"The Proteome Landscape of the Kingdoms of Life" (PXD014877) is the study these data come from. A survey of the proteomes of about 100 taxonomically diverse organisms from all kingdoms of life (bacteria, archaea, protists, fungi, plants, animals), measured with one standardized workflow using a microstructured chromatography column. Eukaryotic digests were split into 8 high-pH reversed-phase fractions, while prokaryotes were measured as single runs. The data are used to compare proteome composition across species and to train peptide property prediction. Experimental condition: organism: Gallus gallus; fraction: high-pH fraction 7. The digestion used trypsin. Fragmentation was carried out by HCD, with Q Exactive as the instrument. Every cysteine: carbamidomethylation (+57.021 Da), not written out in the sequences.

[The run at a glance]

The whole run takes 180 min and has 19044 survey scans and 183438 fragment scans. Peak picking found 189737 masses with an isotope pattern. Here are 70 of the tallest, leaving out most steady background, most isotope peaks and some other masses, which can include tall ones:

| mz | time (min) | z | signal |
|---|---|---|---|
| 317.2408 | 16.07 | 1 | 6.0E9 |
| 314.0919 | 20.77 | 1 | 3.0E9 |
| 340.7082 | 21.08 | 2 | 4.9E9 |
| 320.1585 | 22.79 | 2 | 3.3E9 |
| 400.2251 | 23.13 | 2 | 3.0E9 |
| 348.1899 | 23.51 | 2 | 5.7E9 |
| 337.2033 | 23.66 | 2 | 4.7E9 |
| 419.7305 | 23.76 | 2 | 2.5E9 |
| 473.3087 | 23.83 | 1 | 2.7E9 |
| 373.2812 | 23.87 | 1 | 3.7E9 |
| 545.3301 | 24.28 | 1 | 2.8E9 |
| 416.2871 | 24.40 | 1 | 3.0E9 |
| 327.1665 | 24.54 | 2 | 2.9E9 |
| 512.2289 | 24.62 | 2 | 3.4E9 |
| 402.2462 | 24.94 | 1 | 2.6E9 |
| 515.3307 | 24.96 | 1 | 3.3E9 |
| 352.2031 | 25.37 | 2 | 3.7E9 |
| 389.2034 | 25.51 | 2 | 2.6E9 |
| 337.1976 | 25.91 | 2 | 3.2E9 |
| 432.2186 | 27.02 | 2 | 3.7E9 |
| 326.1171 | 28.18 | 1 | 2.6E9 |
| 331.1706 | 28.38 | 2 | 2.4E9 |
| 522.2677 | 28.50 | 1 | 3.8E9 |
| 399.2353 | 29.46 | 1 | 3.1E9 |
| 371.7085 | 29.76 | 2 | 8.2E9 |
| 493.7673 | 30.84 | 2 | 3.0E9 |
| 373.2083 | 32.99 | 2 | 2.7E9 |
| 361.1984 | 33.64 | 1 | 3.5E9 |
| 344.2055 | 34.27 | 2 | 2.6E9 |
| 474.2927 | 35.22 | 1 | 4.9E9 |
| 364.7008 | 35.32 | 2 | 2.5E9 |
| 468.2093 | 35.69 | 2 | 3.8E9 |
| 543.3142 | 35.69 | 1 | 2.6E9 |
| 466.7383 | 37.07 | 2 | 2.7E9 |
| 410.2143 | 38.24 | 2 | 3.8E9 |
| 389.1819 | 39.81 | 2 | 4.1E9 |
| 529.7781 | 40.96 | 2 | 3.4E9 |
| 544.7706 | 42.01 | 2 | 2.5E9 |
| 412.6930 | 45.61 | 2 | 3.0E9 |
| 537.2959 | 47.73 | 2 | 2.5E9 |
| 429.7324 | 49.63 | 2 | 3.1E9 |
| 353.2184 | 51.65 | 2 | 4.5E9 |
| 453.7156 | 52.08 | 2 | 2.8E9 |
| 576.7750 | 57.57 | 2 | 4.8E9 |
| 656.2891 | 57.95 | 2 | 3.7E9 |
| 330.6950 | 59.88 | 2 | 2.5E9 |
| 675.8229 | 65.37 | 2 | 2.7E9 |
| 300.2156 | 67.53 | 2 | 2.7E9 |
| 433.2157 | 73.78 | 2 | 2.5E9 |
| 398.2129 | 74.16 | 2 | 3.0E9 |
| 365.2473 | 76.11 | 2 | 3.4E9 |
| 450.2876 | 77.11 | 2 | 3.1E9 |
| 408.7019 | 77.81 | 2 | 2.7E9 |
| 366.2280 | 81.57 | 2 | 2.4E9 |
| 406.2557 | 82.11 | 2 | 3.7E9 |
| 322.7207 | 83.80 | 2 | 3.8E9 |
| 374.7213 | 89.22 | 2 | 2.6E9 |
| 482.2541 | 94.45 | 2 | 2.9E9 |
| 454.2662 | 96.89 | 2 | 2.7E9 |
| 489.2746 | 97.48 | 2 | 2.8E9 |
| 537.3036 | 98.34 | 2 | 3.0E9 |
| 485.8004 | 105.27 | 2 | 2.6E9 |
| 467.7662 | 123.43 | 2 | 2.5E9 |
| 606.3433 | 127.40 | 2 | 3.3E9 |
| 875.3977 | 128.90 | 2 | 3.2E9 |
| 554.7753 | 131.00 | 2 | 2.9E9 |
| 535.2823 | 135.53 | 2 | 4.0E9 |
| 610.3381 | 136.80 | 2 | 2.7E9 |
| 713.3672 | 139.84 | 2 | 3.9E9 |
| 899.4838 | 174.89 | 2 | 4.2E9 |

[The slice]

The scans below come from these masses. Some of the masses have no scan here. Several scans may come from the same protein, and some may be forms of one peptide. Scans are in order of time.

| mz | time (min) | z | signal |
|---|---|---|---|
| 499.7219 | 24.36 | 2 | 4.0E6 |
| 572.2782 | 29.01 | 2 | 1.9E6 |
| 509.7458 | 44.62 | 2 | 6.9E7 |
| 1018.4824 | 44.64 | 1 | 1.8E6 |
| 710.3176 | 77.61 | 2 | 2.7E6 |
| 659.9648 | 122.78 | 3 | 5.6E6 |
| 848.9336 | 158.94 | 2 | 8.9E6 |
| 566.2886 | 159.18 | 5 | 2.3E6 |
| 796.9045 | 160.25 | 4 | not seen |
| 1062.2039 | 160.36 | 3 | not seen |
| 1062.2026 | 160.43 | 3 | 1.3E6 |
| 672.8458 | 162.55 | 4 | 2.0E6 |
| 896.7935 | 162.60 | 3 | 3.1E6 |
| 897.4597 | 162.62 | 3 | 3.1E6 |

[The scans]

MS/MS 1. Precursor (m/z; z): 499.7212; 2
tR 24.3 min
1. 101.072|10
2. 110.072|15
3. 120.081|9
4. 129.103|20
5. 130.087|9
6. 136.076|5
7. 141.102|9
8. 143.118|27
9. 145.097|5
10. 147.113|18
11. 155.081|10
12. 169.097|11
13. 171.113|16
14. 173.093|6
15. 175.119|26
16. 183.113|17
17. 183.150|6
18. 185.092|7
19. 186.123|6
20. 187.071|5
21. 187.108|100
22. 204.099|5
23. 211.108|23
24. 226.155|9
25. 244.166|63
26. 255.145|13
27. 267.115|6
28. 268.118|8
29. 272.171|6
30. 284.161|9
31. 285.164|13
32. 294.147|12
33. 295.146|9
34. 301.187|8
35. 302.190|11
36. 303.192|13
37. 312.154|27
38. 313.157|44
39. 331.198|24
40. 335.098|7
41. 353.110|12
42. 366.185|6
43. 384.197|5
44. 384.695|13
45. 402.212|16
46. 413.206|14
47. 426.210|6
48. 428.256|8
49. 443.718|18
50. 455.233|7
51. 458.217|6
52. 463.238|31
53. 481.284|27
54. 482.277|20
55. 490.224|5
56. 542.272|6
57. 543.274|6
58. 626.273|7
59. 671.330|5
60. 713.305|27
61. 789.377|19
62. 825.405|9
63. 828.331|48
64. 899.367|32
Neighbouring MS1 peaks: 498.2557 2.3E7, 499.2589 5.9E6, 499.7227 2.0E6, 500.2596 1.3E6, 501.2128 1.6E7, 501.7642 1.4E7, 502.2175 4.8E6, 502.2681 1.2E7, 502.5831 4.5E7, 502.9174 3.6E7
What each peak is:
175.119 → y1 +R
626.273 → y4 +QCY
713.305 → y5 +S
828.331 → y6 +D
899.367 → y7 +A
171.113 → b2 +VA
143.118 → a2
101.072 → imm Q
136.076 → imm Y
Peptide call: VADSQCYR [very high]
Source protein: Structural maintenance of chromosomes protein 6 (SMC6, E1BWW3)

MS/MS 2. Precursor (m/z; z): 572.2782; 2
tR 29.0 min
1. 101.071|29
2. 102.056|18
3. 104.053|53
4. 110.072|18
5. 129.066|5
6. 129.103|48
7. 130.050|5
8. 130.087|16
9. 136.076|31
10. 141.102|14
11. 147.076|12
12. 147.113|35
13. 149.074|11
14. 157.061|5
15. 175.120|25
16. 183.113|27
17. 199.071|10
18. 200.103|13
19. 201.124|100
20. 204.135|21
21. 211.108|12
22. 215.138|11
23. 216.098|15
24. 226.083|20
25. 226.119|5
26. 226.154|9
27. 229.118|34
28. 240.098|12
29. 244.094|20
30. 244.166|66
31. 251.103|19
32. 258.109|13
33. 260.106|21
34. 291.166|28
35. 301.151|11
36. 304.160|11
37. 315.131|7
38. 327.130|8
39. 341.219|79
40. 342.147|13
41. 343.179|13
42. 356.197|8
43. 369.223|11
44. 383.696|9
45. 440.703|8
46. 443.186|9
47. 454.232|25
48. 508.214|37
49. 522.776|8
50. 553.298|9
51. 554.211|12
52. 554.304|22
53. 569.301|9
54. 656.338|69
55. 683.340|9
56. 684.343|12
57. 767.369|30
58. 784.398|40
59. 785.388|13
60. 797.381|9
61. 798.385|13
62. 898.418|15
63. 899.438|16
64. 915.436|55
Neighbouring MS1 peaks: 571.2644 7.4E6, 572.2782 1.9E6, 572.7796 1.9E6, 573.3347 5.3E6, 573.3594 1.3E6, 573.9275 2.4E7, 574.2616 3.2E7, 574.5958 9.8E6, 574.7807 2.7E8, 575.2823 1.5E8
What each peak is:
147.113 → y1 +K
244.166 → y2 +P
341.219 → y3 +P
569.301 → y5 +NN
656.338 → y6 +S
784.398 → y7 +Q
915.436 → y8 +M
229.118 → b2 +EV
129.103 → y1-H2O
130.087 → y1-NH3
226.154 → y2-H2O
767.369 → y7-NH3
383.696 → y7-H2O++
898.418 → y8-NH3
211.108 → b2-H2O
342.147 → b3-H2O
102.056 → a1
201.124 → a2
216.098 → int QS
260.106 → int MQ
101.071 → imm Q
104.053 → imm M
Peptide call: EVMQSNNPPK [very high]
Source protein: Structural maintenance of chromosomes protein 6 (SMC6, E1BWW3)

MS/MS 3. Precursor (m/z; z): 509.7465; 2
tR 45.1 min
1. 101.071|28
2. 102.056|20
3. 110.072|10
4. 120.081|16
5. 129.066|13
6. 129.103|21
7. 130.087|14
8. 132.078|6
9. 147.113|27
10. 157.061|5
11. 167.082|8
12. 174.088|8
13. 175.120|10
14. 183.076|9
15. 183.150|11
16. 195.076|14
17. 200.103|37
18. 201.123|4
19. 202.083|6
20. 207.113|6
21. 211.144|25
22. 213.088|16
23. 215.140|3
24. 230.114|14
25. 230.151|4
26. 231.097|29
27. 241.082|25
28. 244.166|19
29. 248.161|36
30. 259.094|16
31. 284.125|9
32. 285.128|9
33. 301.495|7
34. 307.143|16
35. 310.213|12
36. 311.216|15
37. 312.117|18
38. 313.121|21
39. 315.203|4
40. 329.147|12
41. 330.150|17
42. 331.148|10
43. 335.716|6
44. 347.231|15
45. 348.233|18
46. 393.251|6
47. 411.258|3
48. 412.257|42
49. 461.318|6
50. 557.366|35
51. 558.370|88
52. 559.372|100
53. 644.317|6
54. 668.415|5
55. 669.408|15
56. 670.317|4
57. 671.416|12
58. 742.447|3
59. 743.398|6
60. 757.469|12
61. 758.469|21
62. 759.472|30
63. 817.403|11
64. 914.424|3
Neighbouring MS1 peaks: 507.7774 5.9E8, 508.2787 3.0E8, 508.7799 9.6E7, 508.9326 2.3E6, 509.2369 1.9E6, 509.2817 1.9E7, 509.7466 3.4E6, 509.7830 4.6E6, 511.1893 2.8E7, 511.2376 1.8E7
What each peak is:
147.113 → y1 +K
315.203 → y3 +PA
412.257 → y4 +P
817.403 → y7 +FEE
202.083 → b2 +NS
129.103 → y1-H2O
130.087 → y1-NH3
201.123 → y2-NH3
174.088 → a2
102.056 → imm E
120.081 → imm F
Peptide call: NSFEEPPAK [high]
Source protein: Epidermal growth factor receptor pathway substrate 15 (EPS15, A0A8V0ZYI9)

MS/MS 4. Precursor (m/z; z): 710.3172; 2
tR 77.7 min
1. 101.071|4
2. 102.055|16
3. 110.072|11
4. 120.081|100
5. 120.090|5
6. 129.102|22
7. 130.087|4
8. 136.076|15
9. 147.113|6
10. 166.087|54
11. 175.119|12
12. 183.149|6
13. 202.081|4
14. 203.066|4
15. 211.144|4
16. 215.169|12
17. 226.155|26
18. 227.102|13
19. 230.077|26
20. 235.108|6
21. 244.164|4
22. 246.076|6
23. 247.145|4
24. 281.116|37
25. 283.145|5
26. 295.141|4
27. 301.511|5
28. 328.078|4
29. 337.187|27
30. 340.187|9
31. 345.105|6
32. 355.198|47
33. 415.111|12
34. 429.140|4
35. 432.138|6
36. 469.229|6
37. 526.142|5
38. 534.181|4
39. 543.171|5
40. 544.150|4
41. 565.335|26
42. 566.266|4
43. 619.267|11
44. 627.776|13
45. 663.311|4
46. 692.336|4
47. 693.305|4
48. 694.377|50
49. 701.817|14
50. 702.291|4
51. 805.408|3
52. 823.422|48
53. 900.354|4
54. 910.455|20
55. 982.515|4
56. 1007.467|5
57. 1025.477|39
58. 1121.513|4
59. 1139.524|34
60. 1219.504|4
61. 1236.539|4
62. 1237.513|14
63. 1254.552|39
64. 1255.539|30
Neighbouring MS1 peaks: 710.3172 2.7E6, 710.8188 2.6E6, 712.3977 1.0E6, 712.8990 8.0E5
What each peak is:
166.087 → y1 +F
281.116 → y2 +D
226.155 → b2 +KP
355.198 → b3 +E
565.335 → b5 +PL
694.377 → b6 +E
823.422 → b7 +E
910.455 → b8 +S
1025.477 → b9 +D
1139.524 → b10 +N
1254.552 → b11 +D
627.776 → b11++
337.187 → b3-H2O
805.408 → b7-H2O
1007.467 → b9-H2O
1121.513 → b10-H2O
1236.539 → b11-H2O
1237.513 → b11-NH3
619.267 → b11-NH3++
183.149 → int PL-CO
202.081 → int DN-CO
203.066 → int SD
211.144 → int PL
227.102 → int PE
230.077 → int DN
340.187 → int EPL
345.105 → int DND
432.138 → int SDND
469.229 → int EPLE
102.055 → imm E
120.081 → imm F
Peptide call: KPEPLEESDNDF [very high]
Source protein: Clusterin associated protein 1 (CLUAP1, A0A8V0YZ14)

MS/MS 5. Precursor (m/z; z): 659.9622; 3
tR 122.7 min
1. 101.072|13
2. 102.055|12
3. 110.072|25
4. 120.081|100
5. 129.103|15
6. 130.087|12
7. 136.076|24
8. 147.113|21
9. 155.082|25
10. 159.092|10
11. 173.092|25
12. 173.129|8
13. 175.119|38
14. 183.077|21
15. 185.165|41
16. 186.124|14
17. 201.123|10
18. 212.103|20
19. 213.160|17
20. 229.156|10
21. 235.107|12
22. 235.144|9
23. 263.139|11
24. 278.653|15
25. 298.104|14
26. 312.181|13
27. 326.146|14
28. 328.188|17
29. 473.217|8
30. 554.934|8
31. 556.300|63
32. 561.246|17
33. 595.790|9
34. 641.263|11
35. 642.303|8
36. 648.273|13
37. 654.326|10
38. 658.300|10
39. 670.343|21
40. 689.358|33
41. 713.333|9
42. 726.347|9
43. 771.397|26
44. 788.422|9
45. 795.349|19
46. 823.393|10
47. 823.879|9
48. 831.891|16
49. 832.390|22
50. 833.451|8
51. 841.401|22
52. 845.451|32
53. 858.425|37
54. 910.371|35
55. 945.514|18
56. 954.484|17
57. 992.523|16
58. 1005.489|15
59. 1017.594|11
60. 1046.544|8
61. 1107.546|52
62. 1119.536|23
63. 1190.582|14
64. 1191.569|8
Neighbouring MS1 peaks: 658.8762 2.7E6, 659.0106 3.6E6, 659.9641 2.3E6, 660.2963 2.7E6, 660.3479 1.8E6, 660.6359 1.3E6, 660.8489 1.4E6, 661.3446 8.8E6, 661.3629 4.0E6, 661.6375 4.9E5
What each peak is:
175.119 → y1 +R
312.181 → y2 +H
556.300 → y4 +PF
278.653 → y4++
670.343 → y5 +N
771.397 → y6 +T
858.425 → y7 +S
1005.489 → y8 +F
1119.536 → y9 +N
1190.582 → y10 +A
595.790 → y10++
726.347 → y12++ +NF
831.891 → y14++ +PN
554.934 → y14+++
841.401 → y7-NH3
183.077 → b2-H2O
298.104 → b3-H2O
102.055 → a1
173.092 → a2
212.103 → int PN
235.107 → int FS
326.146 → int PNN
473.217 → int PNNF
658.300 → int PNNFAN
110.072 → imm H
120.081 → imm F
832.390 → y14++ isotope
Peptide call: EADPNNFANFSTNPFHR [high]
Source protein: Epidermal growth factor receptor pathway substrate 15 (EPS15, A0A8V0ZYI9)

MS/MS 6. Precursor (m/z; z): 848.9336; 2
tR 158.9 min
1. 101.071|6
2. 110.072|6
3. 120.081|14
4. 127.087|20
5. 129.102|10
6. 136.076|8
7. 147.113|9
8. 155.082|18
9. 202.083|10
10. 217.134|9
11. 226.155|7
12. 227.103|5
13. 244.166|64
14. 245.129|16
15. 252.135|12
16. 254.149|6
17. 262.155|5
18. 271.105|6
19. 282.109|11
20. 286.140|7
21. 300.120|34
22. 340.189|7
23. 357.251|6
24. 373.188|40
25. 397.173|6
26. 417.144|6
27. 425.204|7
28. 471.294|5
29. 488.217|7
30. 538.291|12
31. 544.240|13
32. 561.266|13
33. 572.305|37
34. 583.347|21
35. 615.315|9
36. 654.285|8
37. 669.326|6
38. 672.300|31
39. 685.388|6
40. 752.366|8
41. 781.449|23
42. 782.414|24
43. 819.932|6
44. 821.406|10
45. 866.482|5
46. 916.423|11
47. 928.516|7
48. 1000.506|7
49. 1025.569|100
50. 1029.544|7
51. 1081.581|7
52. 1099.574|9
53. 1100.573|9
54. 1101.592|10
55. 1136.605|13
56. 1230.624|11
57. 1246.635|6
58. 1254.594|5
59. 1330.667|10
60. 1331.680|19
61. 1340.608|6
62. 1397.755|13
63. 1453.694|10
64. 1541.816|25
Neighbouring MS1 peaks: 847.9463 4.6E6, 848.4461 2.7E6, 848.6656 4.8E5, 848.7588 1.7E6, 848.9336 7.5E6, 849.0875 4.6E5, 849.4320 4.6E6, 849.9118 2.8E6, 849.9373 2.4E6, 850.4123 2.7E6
What each peak is:
147.113 → y1 +K
244.166 → y2 +P
357.251 → y3 +I
583.347 → y5 +PE
781.449 → y7 +PT
928.516 → y8 +F
1025.569 → y9 +P
1397.755 → y12 +PFQ
300.120 → b3 +PSD
397.173 → b4 +P
544.240 → b5 +F
672.300 → b6 +Q
916.423 → b8 +PF
1340.608 → b12
1453.694 → b13 +I
129.102 → y1-H2O
226.155 → y2-H2O
1136.605 → y10-NH3
282.109 → b3-H2O
654.285 → b6-H2O
217.134 → int PF-CO
227.103 → int PE
245.129 → int PF
340.189 → int PEI
373.188 → int PFQ
425.204 → int PTPE
488.217 → int DPFQ
538.291 → int PTPEI
669.326 → int PFPTPE
101.071 → imm Q
120.081 → imm F
Peptide call: PSDPFQPFPTPEIPK [very high]
Source protein: Epidermal growth factor receptor pathway substrate 15 (EPS15, A0A8V0ZYI9)

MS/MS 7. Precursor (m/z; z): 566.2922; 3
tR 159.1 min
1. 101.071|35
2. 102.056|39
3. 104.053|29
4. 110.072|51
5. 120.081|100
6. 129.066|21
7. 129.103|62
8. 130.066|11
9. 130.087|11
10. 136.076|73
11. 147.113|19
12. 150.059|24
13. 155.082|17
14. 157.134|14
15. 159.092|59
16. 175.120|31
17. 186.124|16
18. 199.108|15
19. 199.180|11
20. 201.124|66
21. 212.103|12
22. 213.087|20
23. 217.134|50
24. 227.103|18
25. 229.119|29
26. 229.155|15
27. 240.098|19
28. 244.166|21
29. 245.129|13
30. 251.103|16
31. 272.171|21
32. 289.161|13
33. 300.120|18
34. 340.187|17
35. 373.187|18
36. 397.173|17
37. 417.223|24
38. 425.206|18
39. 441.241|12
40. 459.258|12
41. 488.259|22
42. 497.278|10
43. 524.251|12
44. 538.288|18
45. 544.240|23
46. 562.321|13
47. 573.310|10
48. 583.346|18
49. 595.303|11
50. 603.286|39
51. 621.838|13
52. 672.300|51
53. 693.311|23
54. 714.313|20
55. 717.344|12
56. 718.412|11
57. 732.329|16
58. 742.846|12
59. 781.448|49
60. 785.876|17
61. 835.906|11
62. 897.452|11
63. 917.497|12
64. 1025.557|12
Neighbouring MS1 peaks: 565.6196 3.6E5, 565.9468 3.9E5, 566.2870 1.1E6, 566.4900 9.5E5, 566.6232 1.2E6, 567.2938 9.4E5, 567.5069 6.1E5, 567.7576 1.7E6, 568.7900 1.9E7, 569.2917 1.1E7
The same neutral mass as scan 6, in a different charge state and at about the same time. Recurring here: scan 6's b3, b4, b5, b6, y1, y2, y5 and y7.
What each peak is:
147.113 → y1 +K
244.166 → y2 +P
583.346 → y5 +PEI
781.448 → y7 +PT
300.120 → b3 +PSD
397.173 → b4 +P
544.240 → b5 +F
672.300 → b6 +Q
129.103 → y1-H2O
130.087 → y1-NH3
340.187 → int PEI
373.187 → int PFQ
425.206 → int PTPE
538.288 → int PTPEI
101.071 → imm Q
102.056 → imm E
120.081 → imm F
Peptide call: PSDPFQPFPTPEIPK [very high]
Source protein: Epidermal growth factor receptor pathway substrate 15 (EPS15, A0A8V0ZYI9)

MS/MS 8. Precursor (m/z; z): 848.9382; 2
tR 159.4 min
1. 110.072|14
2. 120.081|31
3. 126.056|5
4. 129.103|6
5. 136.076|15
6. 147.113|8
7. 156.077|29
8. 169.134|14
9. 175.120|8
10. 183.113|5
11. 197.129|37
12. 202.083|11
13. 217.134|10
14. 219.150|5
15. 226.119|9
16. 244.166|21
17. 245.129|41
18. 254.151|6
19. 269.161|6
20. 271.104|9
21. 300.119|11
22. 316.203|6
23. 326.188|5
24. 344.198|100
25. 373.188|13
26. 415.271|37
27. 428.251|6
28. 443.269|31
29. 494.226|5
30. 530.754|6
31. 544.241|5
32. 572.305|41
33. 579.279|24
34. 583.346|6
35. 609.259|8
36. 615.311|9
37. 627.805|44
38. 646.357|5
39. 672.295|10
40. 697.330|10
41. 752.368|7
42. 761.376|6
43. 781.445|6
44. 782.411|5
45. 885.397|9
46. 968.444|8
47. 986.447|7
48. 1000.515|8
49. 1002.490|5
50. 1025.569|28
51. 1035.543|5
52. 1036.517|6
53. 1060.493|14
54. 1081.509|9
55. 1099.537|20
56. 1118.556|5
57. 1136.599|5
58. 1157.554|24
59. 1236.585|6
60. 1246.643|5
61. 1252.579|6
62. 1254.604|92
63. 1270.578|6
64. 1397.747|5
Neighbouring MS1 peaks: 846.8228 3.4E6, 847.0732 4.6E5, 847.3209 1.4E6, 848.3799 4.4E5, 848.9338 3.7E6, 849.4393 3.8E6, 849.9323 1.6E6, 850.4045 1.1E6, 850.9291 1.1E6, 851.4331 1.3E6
Same neutral mass as scan 7, in a different charge state and at about the same time. The peaks in common include that scan's b3, b5, b6, y1, y2, y5 and y7.
What each peak is:
147.113 → y1 +K
244.166 → y2 +P
583.346 → y5 +PEI
781.445 → y7 +PT
1025.569 → y9 +PF
1397.747 → y12 +PFQ
300.119 → b3 +PSD
544.241 → b5 +PF
672.295 → b6 +Q
129.103 → y1-H2O
1136.599 → y10-NH3
120.081 → imm F
Peptide call: PSDPFQPFPTPEIPK [moderate]
Source protein: Epidermal growth factor receptor pathway substrate 15 (EPS15, A0A8V0ZYI9), if the peptide is right

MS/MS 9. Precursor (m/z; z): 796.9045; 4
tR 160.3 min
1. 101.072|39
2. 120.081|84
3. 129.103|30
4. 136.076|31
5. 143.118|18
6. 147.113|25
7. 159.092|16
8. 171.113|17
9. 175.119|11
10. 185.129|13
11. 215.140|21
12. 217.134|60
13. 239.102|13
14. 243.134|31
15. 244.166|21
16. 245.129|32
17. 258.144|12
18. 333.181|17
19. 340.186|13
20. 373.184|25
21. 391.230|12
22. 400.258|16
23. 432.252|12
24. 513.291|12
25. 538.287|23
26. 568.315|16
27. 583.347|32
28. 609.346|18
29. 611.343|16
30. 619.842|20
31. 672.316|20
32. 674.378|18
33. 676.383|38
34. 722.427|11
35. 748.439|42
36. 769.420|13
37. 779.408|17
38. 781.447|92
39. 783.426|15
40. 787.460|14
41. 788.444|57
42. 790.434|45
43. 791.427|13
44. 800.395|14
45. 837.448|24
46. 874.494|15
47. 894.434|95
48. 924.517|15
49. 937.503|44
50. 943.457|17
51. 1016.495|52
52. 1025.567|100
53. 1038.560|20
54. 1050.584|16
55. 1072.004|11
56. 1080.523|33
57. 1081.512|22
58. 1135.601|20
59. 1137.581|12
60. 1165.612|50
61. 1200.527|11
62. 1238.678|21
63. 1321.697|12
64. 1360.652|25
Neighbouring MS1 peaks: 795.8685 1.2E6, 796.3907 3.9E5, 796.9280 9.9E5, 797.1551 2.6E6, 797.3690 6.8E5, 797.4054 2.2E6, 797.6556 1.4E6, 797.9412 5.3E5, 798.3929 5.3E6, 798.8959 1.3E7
Relative to scan 7, the neutral mass is about 1487.73 Da heavier. The peaks in common include scan 7's y1, y2, y5 and y7.
What each peak is:
147.113 → y1 +K
244.166 → y2 +P
583.347 → y5 +PEI
781.447 → y7 +PT
391.230 → y7++
1025.567 → y9 +PF
513.291 → y9++
609.346 → b5
722.427 → b6 +I
1360.652 → b12
894.434 → b16++
1016.495 → b18++ +PF
1080.523 → b19++ +Q
943.457 → b25+++
129.103 → y1-H2O
568.315 → y10-H2O++
175.119 → b3-H2O++
672.316 → b12-NH3++
1072.004 → b19-NH3++
217.134 → int PF-CO
245.129 → int PF
340.186 → int PEI
373.184 → int PFQ
538.287 → int PTPEI
101.072 → imm Q
120.081 → imm F
Peptide call: RPINQIDSSDSFKPSDPFQPFPTPEIPK [high]
Source protein: Epidermal growth factor receptor pathway substrate 15 (EPS15, A0A8V0ZYI9)
Probable co-eluting peptide: EIISLNHLLEVGEK, 2+, precursor 797.45. Ions: b2 243.134, y7 787.460, y8 924.517, y9 1038.560, y11 1238.678

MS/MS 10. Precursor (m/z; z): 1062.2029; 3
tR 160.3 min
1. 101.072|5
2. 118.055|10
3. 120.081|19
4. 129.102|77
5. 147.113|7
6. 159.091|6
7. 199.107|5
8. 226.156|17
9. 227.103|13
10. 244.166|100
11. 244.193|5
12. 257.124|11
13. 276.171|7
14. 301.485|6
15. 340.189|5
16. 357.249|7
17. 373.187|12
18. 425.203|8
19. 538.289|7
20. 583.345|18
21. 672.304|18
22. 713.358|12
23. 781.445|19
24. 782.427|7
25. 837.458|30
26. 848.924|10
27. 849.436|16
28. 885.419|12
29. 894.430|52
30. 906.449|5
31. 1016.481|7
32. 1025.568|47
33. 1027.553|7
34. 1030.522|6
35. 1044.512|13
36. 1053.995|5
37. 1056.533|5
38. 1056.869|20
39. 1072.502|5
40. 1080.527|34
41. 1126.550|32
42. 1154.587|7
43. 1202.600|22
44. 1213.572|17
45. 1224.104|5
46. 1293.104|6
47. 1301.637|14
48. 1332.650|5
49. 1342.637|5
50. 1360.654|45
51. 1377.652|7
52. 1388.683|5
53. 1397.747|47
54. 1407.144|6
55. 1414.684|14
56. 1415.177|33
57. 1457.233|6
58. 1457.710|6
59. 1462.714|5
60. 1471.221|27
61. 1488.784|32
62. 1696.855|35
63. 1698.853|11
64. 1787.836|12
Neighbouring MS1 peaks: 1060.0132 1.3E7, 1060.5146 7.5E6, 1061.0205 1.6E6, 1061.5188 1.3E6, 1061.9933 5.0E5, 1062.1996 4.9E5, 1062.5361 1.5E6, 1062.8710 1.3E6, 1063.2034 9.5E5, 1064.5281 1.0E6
Same neutral mass as scan 9, at another charge and at about the same time. Recurring here: scan 9's b16++, b18++, b19++, y1, y2, y5, y7 and y9.
What each peak is:
147.113 → y1 +K
244.166 → y2 +P
357.249 → y3 +I
583.345 → y5 +PE
781.445 → y7 +PT
1025.568 → y9 +PF
1397.747 → y12 +PFQ
1696.855 → y15 +PSD
848.924 → y15++
837.458 → b7
1126.550 → b10 +SSD
1213.572 → b11 +S
1360.654 → b12 +F
1787.836 → b16
894.430 → b16++
1016.481 → b18++ +PF
1080.527 → b19++ +Q
1301.637 → b23++
1414.684 → b25++ +PE
1471.221 → b26++ +I
129.102 → y1-H2O
226.156 → y2-H2O
1457.233 → y26-H2O++
1457.710 → y26-NH3++
1342.637 → b12-H2O
885.419 → b16-H2O++
1293.104 → b23-NH3++
1462.714 → b26-NH3++
1332.650 → a12
1056.533 → precursor-NH3+++
199.107 → int PT
227.103 → int PE
276.171 → int FK
340.189 → int PEI
373.187 → int PFQ
425.203 → int PTPE
538.289 → int PTPEI
672.304 → int PSDPFQ
101.072 → imm Q
120.081 → imm F
1415.177 → b25++ isotope
Peptide call: RPINQIDSSDSFKPSDPFQPFPTPEIPK [high]
Source protein: Epidermal growth factor receptor pathway substrate 15 (EPS15, A0A8V0ZYI9)

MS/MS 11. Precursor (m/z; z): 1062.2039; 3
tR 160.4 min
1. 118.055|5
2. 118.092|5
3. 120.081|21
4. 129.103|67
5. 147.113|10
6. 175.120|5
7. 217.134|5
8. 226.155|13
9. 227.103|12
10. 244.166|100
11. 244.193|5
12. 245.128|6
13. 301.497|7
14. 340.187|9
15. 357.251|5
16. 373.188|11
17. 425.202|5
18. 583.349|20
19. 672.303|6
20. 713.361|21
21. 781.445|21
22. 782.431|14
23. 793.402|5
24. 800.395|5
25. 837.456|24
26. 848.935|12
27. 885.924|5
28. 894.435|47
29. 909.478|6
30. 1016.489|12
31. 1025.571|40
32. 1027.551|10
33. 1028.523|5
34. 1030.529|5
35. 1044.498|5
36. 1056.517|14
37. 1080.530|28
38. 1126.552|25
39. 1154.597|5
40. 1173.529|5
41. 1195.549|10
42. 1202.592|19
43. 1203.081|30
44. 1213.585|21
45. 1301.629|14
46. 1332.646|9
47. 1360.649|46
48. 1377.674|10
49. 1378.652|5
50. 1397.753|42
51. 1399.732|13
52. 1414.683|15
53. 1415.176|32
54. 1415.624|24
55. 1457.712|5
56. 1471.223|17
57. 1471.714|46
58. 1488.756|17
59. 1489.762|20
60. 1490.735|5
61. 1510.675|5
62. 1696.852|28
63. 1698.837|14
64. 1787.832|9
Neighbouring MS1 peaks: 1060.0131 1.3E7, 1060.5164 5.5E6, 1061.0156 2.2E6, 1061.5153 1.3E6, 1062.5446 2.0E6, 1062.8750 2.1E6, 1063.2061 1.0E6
The same neutral mass as scan 9, at another charge and at about the same time. Recurring here: that scan's b16++, b18++, b19++, y1, y2, y5, y7 and y9.
What each peak is:
147.113 → y1 +K
244.166 → y2 +P
357.251 → y3 +I
583.349 → y5 +PE
781.445 → y7 +PT
1025.571 → y9 +PF
1397.753 → y12 +PFQ
800.395 → y14++ +SD
1696.852 → y15 +P
848.935 → y15++
837.456 → b7
1126.552 → b10 +SSD
1213.585 → b11 +S
1360.649 → b12 +F
1488.756 → b13 +K
793.402 → b14++ +P
1787.832 → b16 +SD
894.435 → b16++
1016.489 → b18++ +PF
1080.530 → b19++ +Q
1202.592 → b21++ +PF
1301.629 → b23++ +PT
1414.683 → b25++ +PE
1471.223 → b26++ +I
129.103 → y1-H2O
226.155 → y2-H2O
1457.712 → y26-NH3++
175.120 → b3-H2O++
1471.714 → b13-NH3
885.924 → b16-NH3++
1056.517 → precursor-NH3+++
217.134 → int PF-CO
227.103 → int PE
245.128 → int PF
340.187 → int PEI
373.188 → int PFQ
425.202 → int PTPE
672.303 → int PSDPFQ
120.081 → imm F
1415.176 → b25++ isotope
1489.762 → b13 isotope
Peptide call: RPINQIDSSDSFKPSDPFQPFPTPEIPK [very high]
Source protein: Epidermal growth factor receptor pathway substrate 15 (EPS15, A0A8V0ZYI9)

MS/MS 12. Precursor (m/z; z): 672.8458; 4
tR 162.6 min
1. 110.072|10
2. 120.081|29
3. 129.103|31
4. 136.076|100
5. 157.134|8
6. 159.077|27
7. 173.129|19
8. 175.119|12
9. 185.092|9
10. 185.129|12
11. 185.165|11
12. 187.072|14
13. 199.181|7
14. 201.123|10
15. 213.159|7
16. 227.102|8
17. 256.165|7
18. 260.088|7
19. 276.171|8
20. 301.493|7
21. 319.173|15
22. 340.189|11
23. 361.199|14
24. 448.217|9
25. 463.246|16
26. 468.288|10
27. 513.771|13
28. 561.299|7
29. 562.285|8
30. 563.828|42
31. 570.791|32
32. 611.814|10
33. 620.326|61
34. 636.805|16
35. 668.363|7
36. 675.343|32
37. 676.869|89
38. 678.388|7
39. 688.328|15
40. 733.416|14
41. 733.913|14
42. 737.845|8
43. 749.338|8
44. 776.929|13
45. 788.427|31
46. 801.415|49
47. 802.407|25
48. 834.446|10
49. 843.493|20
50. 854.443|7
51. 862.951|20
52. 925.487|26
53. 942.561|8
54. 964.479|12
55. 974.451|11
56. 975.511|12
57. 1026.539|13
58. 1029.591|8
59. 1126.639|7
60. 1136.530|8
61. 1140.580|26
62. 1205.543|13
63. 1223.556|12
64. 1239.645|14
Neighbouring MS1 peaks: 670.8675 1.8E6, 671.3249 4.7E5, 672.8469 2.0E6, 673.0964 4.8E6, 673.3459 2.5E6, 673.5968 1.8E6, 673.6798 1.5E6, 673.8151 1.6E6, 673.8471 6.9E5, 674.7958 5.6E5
What each peak is:
175.119 → y1 +R
319.173 → y3 +GS
448.217 → y4 +E
561.299 → y5 +L
675.343 → y6 +N
788.427 → y7 +I
925.487 → y8 +H
463.246 → y8++
1026.539 → y9 +T
513.771 → y9++
1140.580 → y10 +N
570.791 → y10++
1239.645 → y11 +V
620.326 → y11++
676.869 → y12++ +I
733.416 → y13++ +I
776.929 → y14++ +S
834.446 → y15++ +D
862.951 → y16++ +G
187.072 → b2 +DA
688.328 → b6
801.415 → b7 +L
964.479 → b8 +Y
1136.530 → b10 +GD
1223.556 → b11 +S
611.814 → y11-NH3++
854.443 → y16-NH3++
1205.543 → b11-H2O
159.077 → a2
173.129 → int SI-CO
185.165 → int IV-CO
201.123 → int SI
213.159 → int IV
227.102 → int PE
260.088 → int GDS
276.171 → int FK
340.189 → int PEL
110.072 → imm H
120.081 → imm F
136.076 → imm Y
733.913 → y13++ isotope
Peptide call: DAFKPELYGDSIIVNTHINLEGSR [very high]
Source protein: Structural maintenance of chromosomes protein 6 (SMC6, E1BWW3)

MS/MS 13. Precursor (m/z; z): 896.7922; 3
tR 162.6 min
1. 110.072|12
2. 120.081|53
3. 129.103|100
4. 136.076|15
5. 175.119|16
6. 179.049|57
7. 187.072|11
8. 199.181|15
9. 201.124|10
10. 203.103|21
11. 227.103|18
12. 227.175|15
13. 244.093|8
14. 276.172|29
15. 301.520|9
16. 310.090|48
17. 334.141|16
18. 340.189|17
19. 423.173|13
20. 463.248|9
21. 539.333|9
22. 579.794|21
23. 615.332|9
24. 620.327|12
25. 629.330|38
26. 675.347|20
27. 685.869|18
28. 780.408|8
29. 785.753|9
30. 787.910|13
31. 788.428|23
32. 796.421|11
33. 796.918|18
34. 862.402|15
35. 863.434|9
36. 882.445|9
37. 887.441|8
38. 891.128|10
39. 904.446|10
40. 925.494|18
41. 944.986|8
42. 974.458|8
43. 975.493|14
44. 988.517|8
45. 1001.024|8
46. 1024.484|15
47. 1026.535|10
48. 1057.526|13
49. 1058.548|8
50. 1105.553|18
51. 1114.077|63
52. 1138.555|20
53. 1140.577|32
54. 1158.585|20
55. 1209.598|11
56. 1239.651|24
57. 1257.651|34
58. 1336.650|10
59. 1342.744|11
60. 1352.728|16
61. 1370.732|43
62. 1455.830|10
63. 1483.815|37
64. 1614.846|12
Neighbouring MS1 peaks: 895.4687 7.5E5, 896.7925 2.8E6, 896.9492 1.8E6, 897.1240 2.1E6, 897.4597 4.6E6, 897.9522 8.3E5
The same neutral mass as scan 12, at another charge and at about the same time. Shared peaks include that scan's y6, y7, y8, y8++, y9, y10, y11 and y11++.
What each peak is:
175.119 → y1 +R
675.347 → y6
788.428 → y7 +I
925.494 → y8 +H
463.248 → y8++
1026.535 → y9 +T
1140.577 → y10 +N
1239.651 → y11 +V
620.327 → y11++
1352.728 → y12 +I
1001.024 → y18++
1114.077 → y20++ +PE
785.753 → y21+++ +K
187.072 → b2 +DA
334.141 → b3 +F
1336.650 → b12
882.445 → b16++
1257.651 → b23++
1105.553 → y20-NH3++
891.128 → precursor-NH3+++
340.189 → int PEL
110.072 → imm H
120.081 → imm F
136.076 → imm Y
Peptide call: DAFKPELYGDSIIVNTHINLEGSR [very high]
Source protein: Structural maintenance of chromosomes protein 6 (SMC6, E1BWW3)

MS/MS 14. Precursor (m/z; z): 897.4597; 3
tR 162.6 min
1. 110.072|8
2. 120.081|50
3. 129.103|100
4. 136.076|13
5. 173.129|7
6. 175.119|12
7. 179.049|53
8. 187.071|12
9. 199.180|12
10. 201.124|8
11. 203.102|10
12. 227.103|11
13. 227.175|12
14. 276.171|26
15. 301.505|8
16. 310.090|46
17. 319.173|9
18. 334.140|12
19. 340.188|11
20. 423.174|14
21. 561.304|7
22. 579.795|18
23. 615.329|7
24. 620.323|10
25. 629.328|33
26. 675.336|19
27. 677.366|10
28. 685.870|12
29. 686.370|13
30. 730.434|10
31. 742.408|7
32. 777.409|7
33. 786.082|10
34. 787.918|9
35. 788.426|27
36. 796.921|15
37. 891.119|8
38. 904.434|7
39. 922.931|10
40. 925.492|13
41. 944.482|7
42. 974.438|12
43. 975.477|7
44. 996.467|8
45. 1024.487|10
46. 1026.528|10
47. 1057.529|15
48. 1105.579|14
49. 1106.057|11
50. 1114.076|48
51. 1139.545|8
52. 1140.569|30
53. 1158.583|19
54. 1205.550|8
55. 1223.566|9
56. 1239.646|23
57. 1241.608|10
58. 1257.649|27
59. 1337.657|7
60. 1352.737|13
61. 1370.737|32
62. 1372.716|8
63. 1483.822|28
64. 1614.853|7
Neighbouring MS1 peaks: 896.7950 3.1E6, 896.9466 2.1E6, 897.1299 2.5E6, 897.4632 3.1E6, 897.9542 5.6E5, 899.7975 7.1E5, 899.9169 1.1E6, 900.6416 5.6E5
What each peak is:
175.119 → y1 +R
319.173 → y3 +GS
561.304 → y5 +LE
675.336 → y6 +N
788.426 → y7 +I
925.492 → y8 +H
1026.528 → y9 +T
1140.569 → y10 +N
1239.646 → y11 +V
620.323 → y11++
1352.737 → y12 +I
944.482 → y17++
1114.076 → y20++ +PEL
187.071 → b2 +DA
334.140 → b3 +F
1223.566 → b11
1257.649 → b23++
1105.579 → y20-NH3++
1205.550 → b11-H2O
891.119 → precursor-NH3+++
340.188 → int PEL
110.072 → imm H
120.081 → imm F
136.076 → imm Y
Peptide call: DAFKPELYGDSIIVNTHINLEGSR picked at isotope +2 [very high]
Source protein: Structural maintenance of chromosomes protein 6 (SMC6, E1BWW3)

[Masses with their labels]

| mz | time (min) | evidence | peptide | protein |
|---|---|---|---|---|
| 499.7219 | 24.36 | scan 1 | VADSQCYR | SMC6 |
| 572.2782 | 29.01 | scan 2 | EVMQSNNPPK | SMC6 |
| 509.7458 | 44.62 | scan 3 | NSFEEPPAK | EPS15 |
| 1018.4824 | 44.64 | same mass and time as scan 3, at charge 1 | NSFEEPPAK | EPS15 |
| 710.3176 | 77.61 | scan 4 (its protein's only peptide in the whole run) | KPEPLEESDNDF | CLUAP1 (rests on one peptide) |
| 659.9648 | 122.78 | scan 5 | EADPNNFANFSTNPFHR | EPS15 |
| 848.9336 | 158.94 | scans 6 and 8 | PSDPFQPFPTPEIPK | EPS15 |
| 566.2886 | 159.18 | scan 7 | PSDPFQPFPTPEIPK | EPS15 |
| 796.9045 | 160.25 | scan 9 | RPINQIDSSDSFKPSDPFQPFPTPEIPK | EPS15 |
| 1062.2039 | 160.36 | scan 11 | RPINQIDSSDSFKPSDPFQPFPTPEIPK | EPS15 |
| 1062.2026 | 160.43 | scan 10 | RPINQIDSSDSFKPSDPFQPFPTPEIPK | EPS15 |
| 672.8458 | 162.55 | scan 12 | DAFKPELYGDSIIVNTHINLEGSR | SMC6 |
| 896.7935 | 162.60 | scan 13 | DAFKPELYGDSIIVNTHINLEGSR | SMC6 |
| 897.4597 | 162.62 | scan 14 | DAFKPELYGDSIIVNTHINLEGSR picked at isotope +2 | SMC6 |

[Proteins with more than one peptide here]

- Scans 1, 2, 12, 13 and 14: 3 peptides of Structural maintenance of chromosomes protein 6 (SMC6, E1BWW3). These scans cover residues 137-160, 629-638 and 1043-1050 of its 1096 residues.
- Scans 3, 5, 6, 7, 9, 10 and 11: 4 peptides of Epidermal growth factor receptor pathway substrate 15 (EPS15, A0A8V0ZYI9). These scans cover residues 781-789, 815-842 and 861-877 of its 937 residues. Scan 8 may belong here too.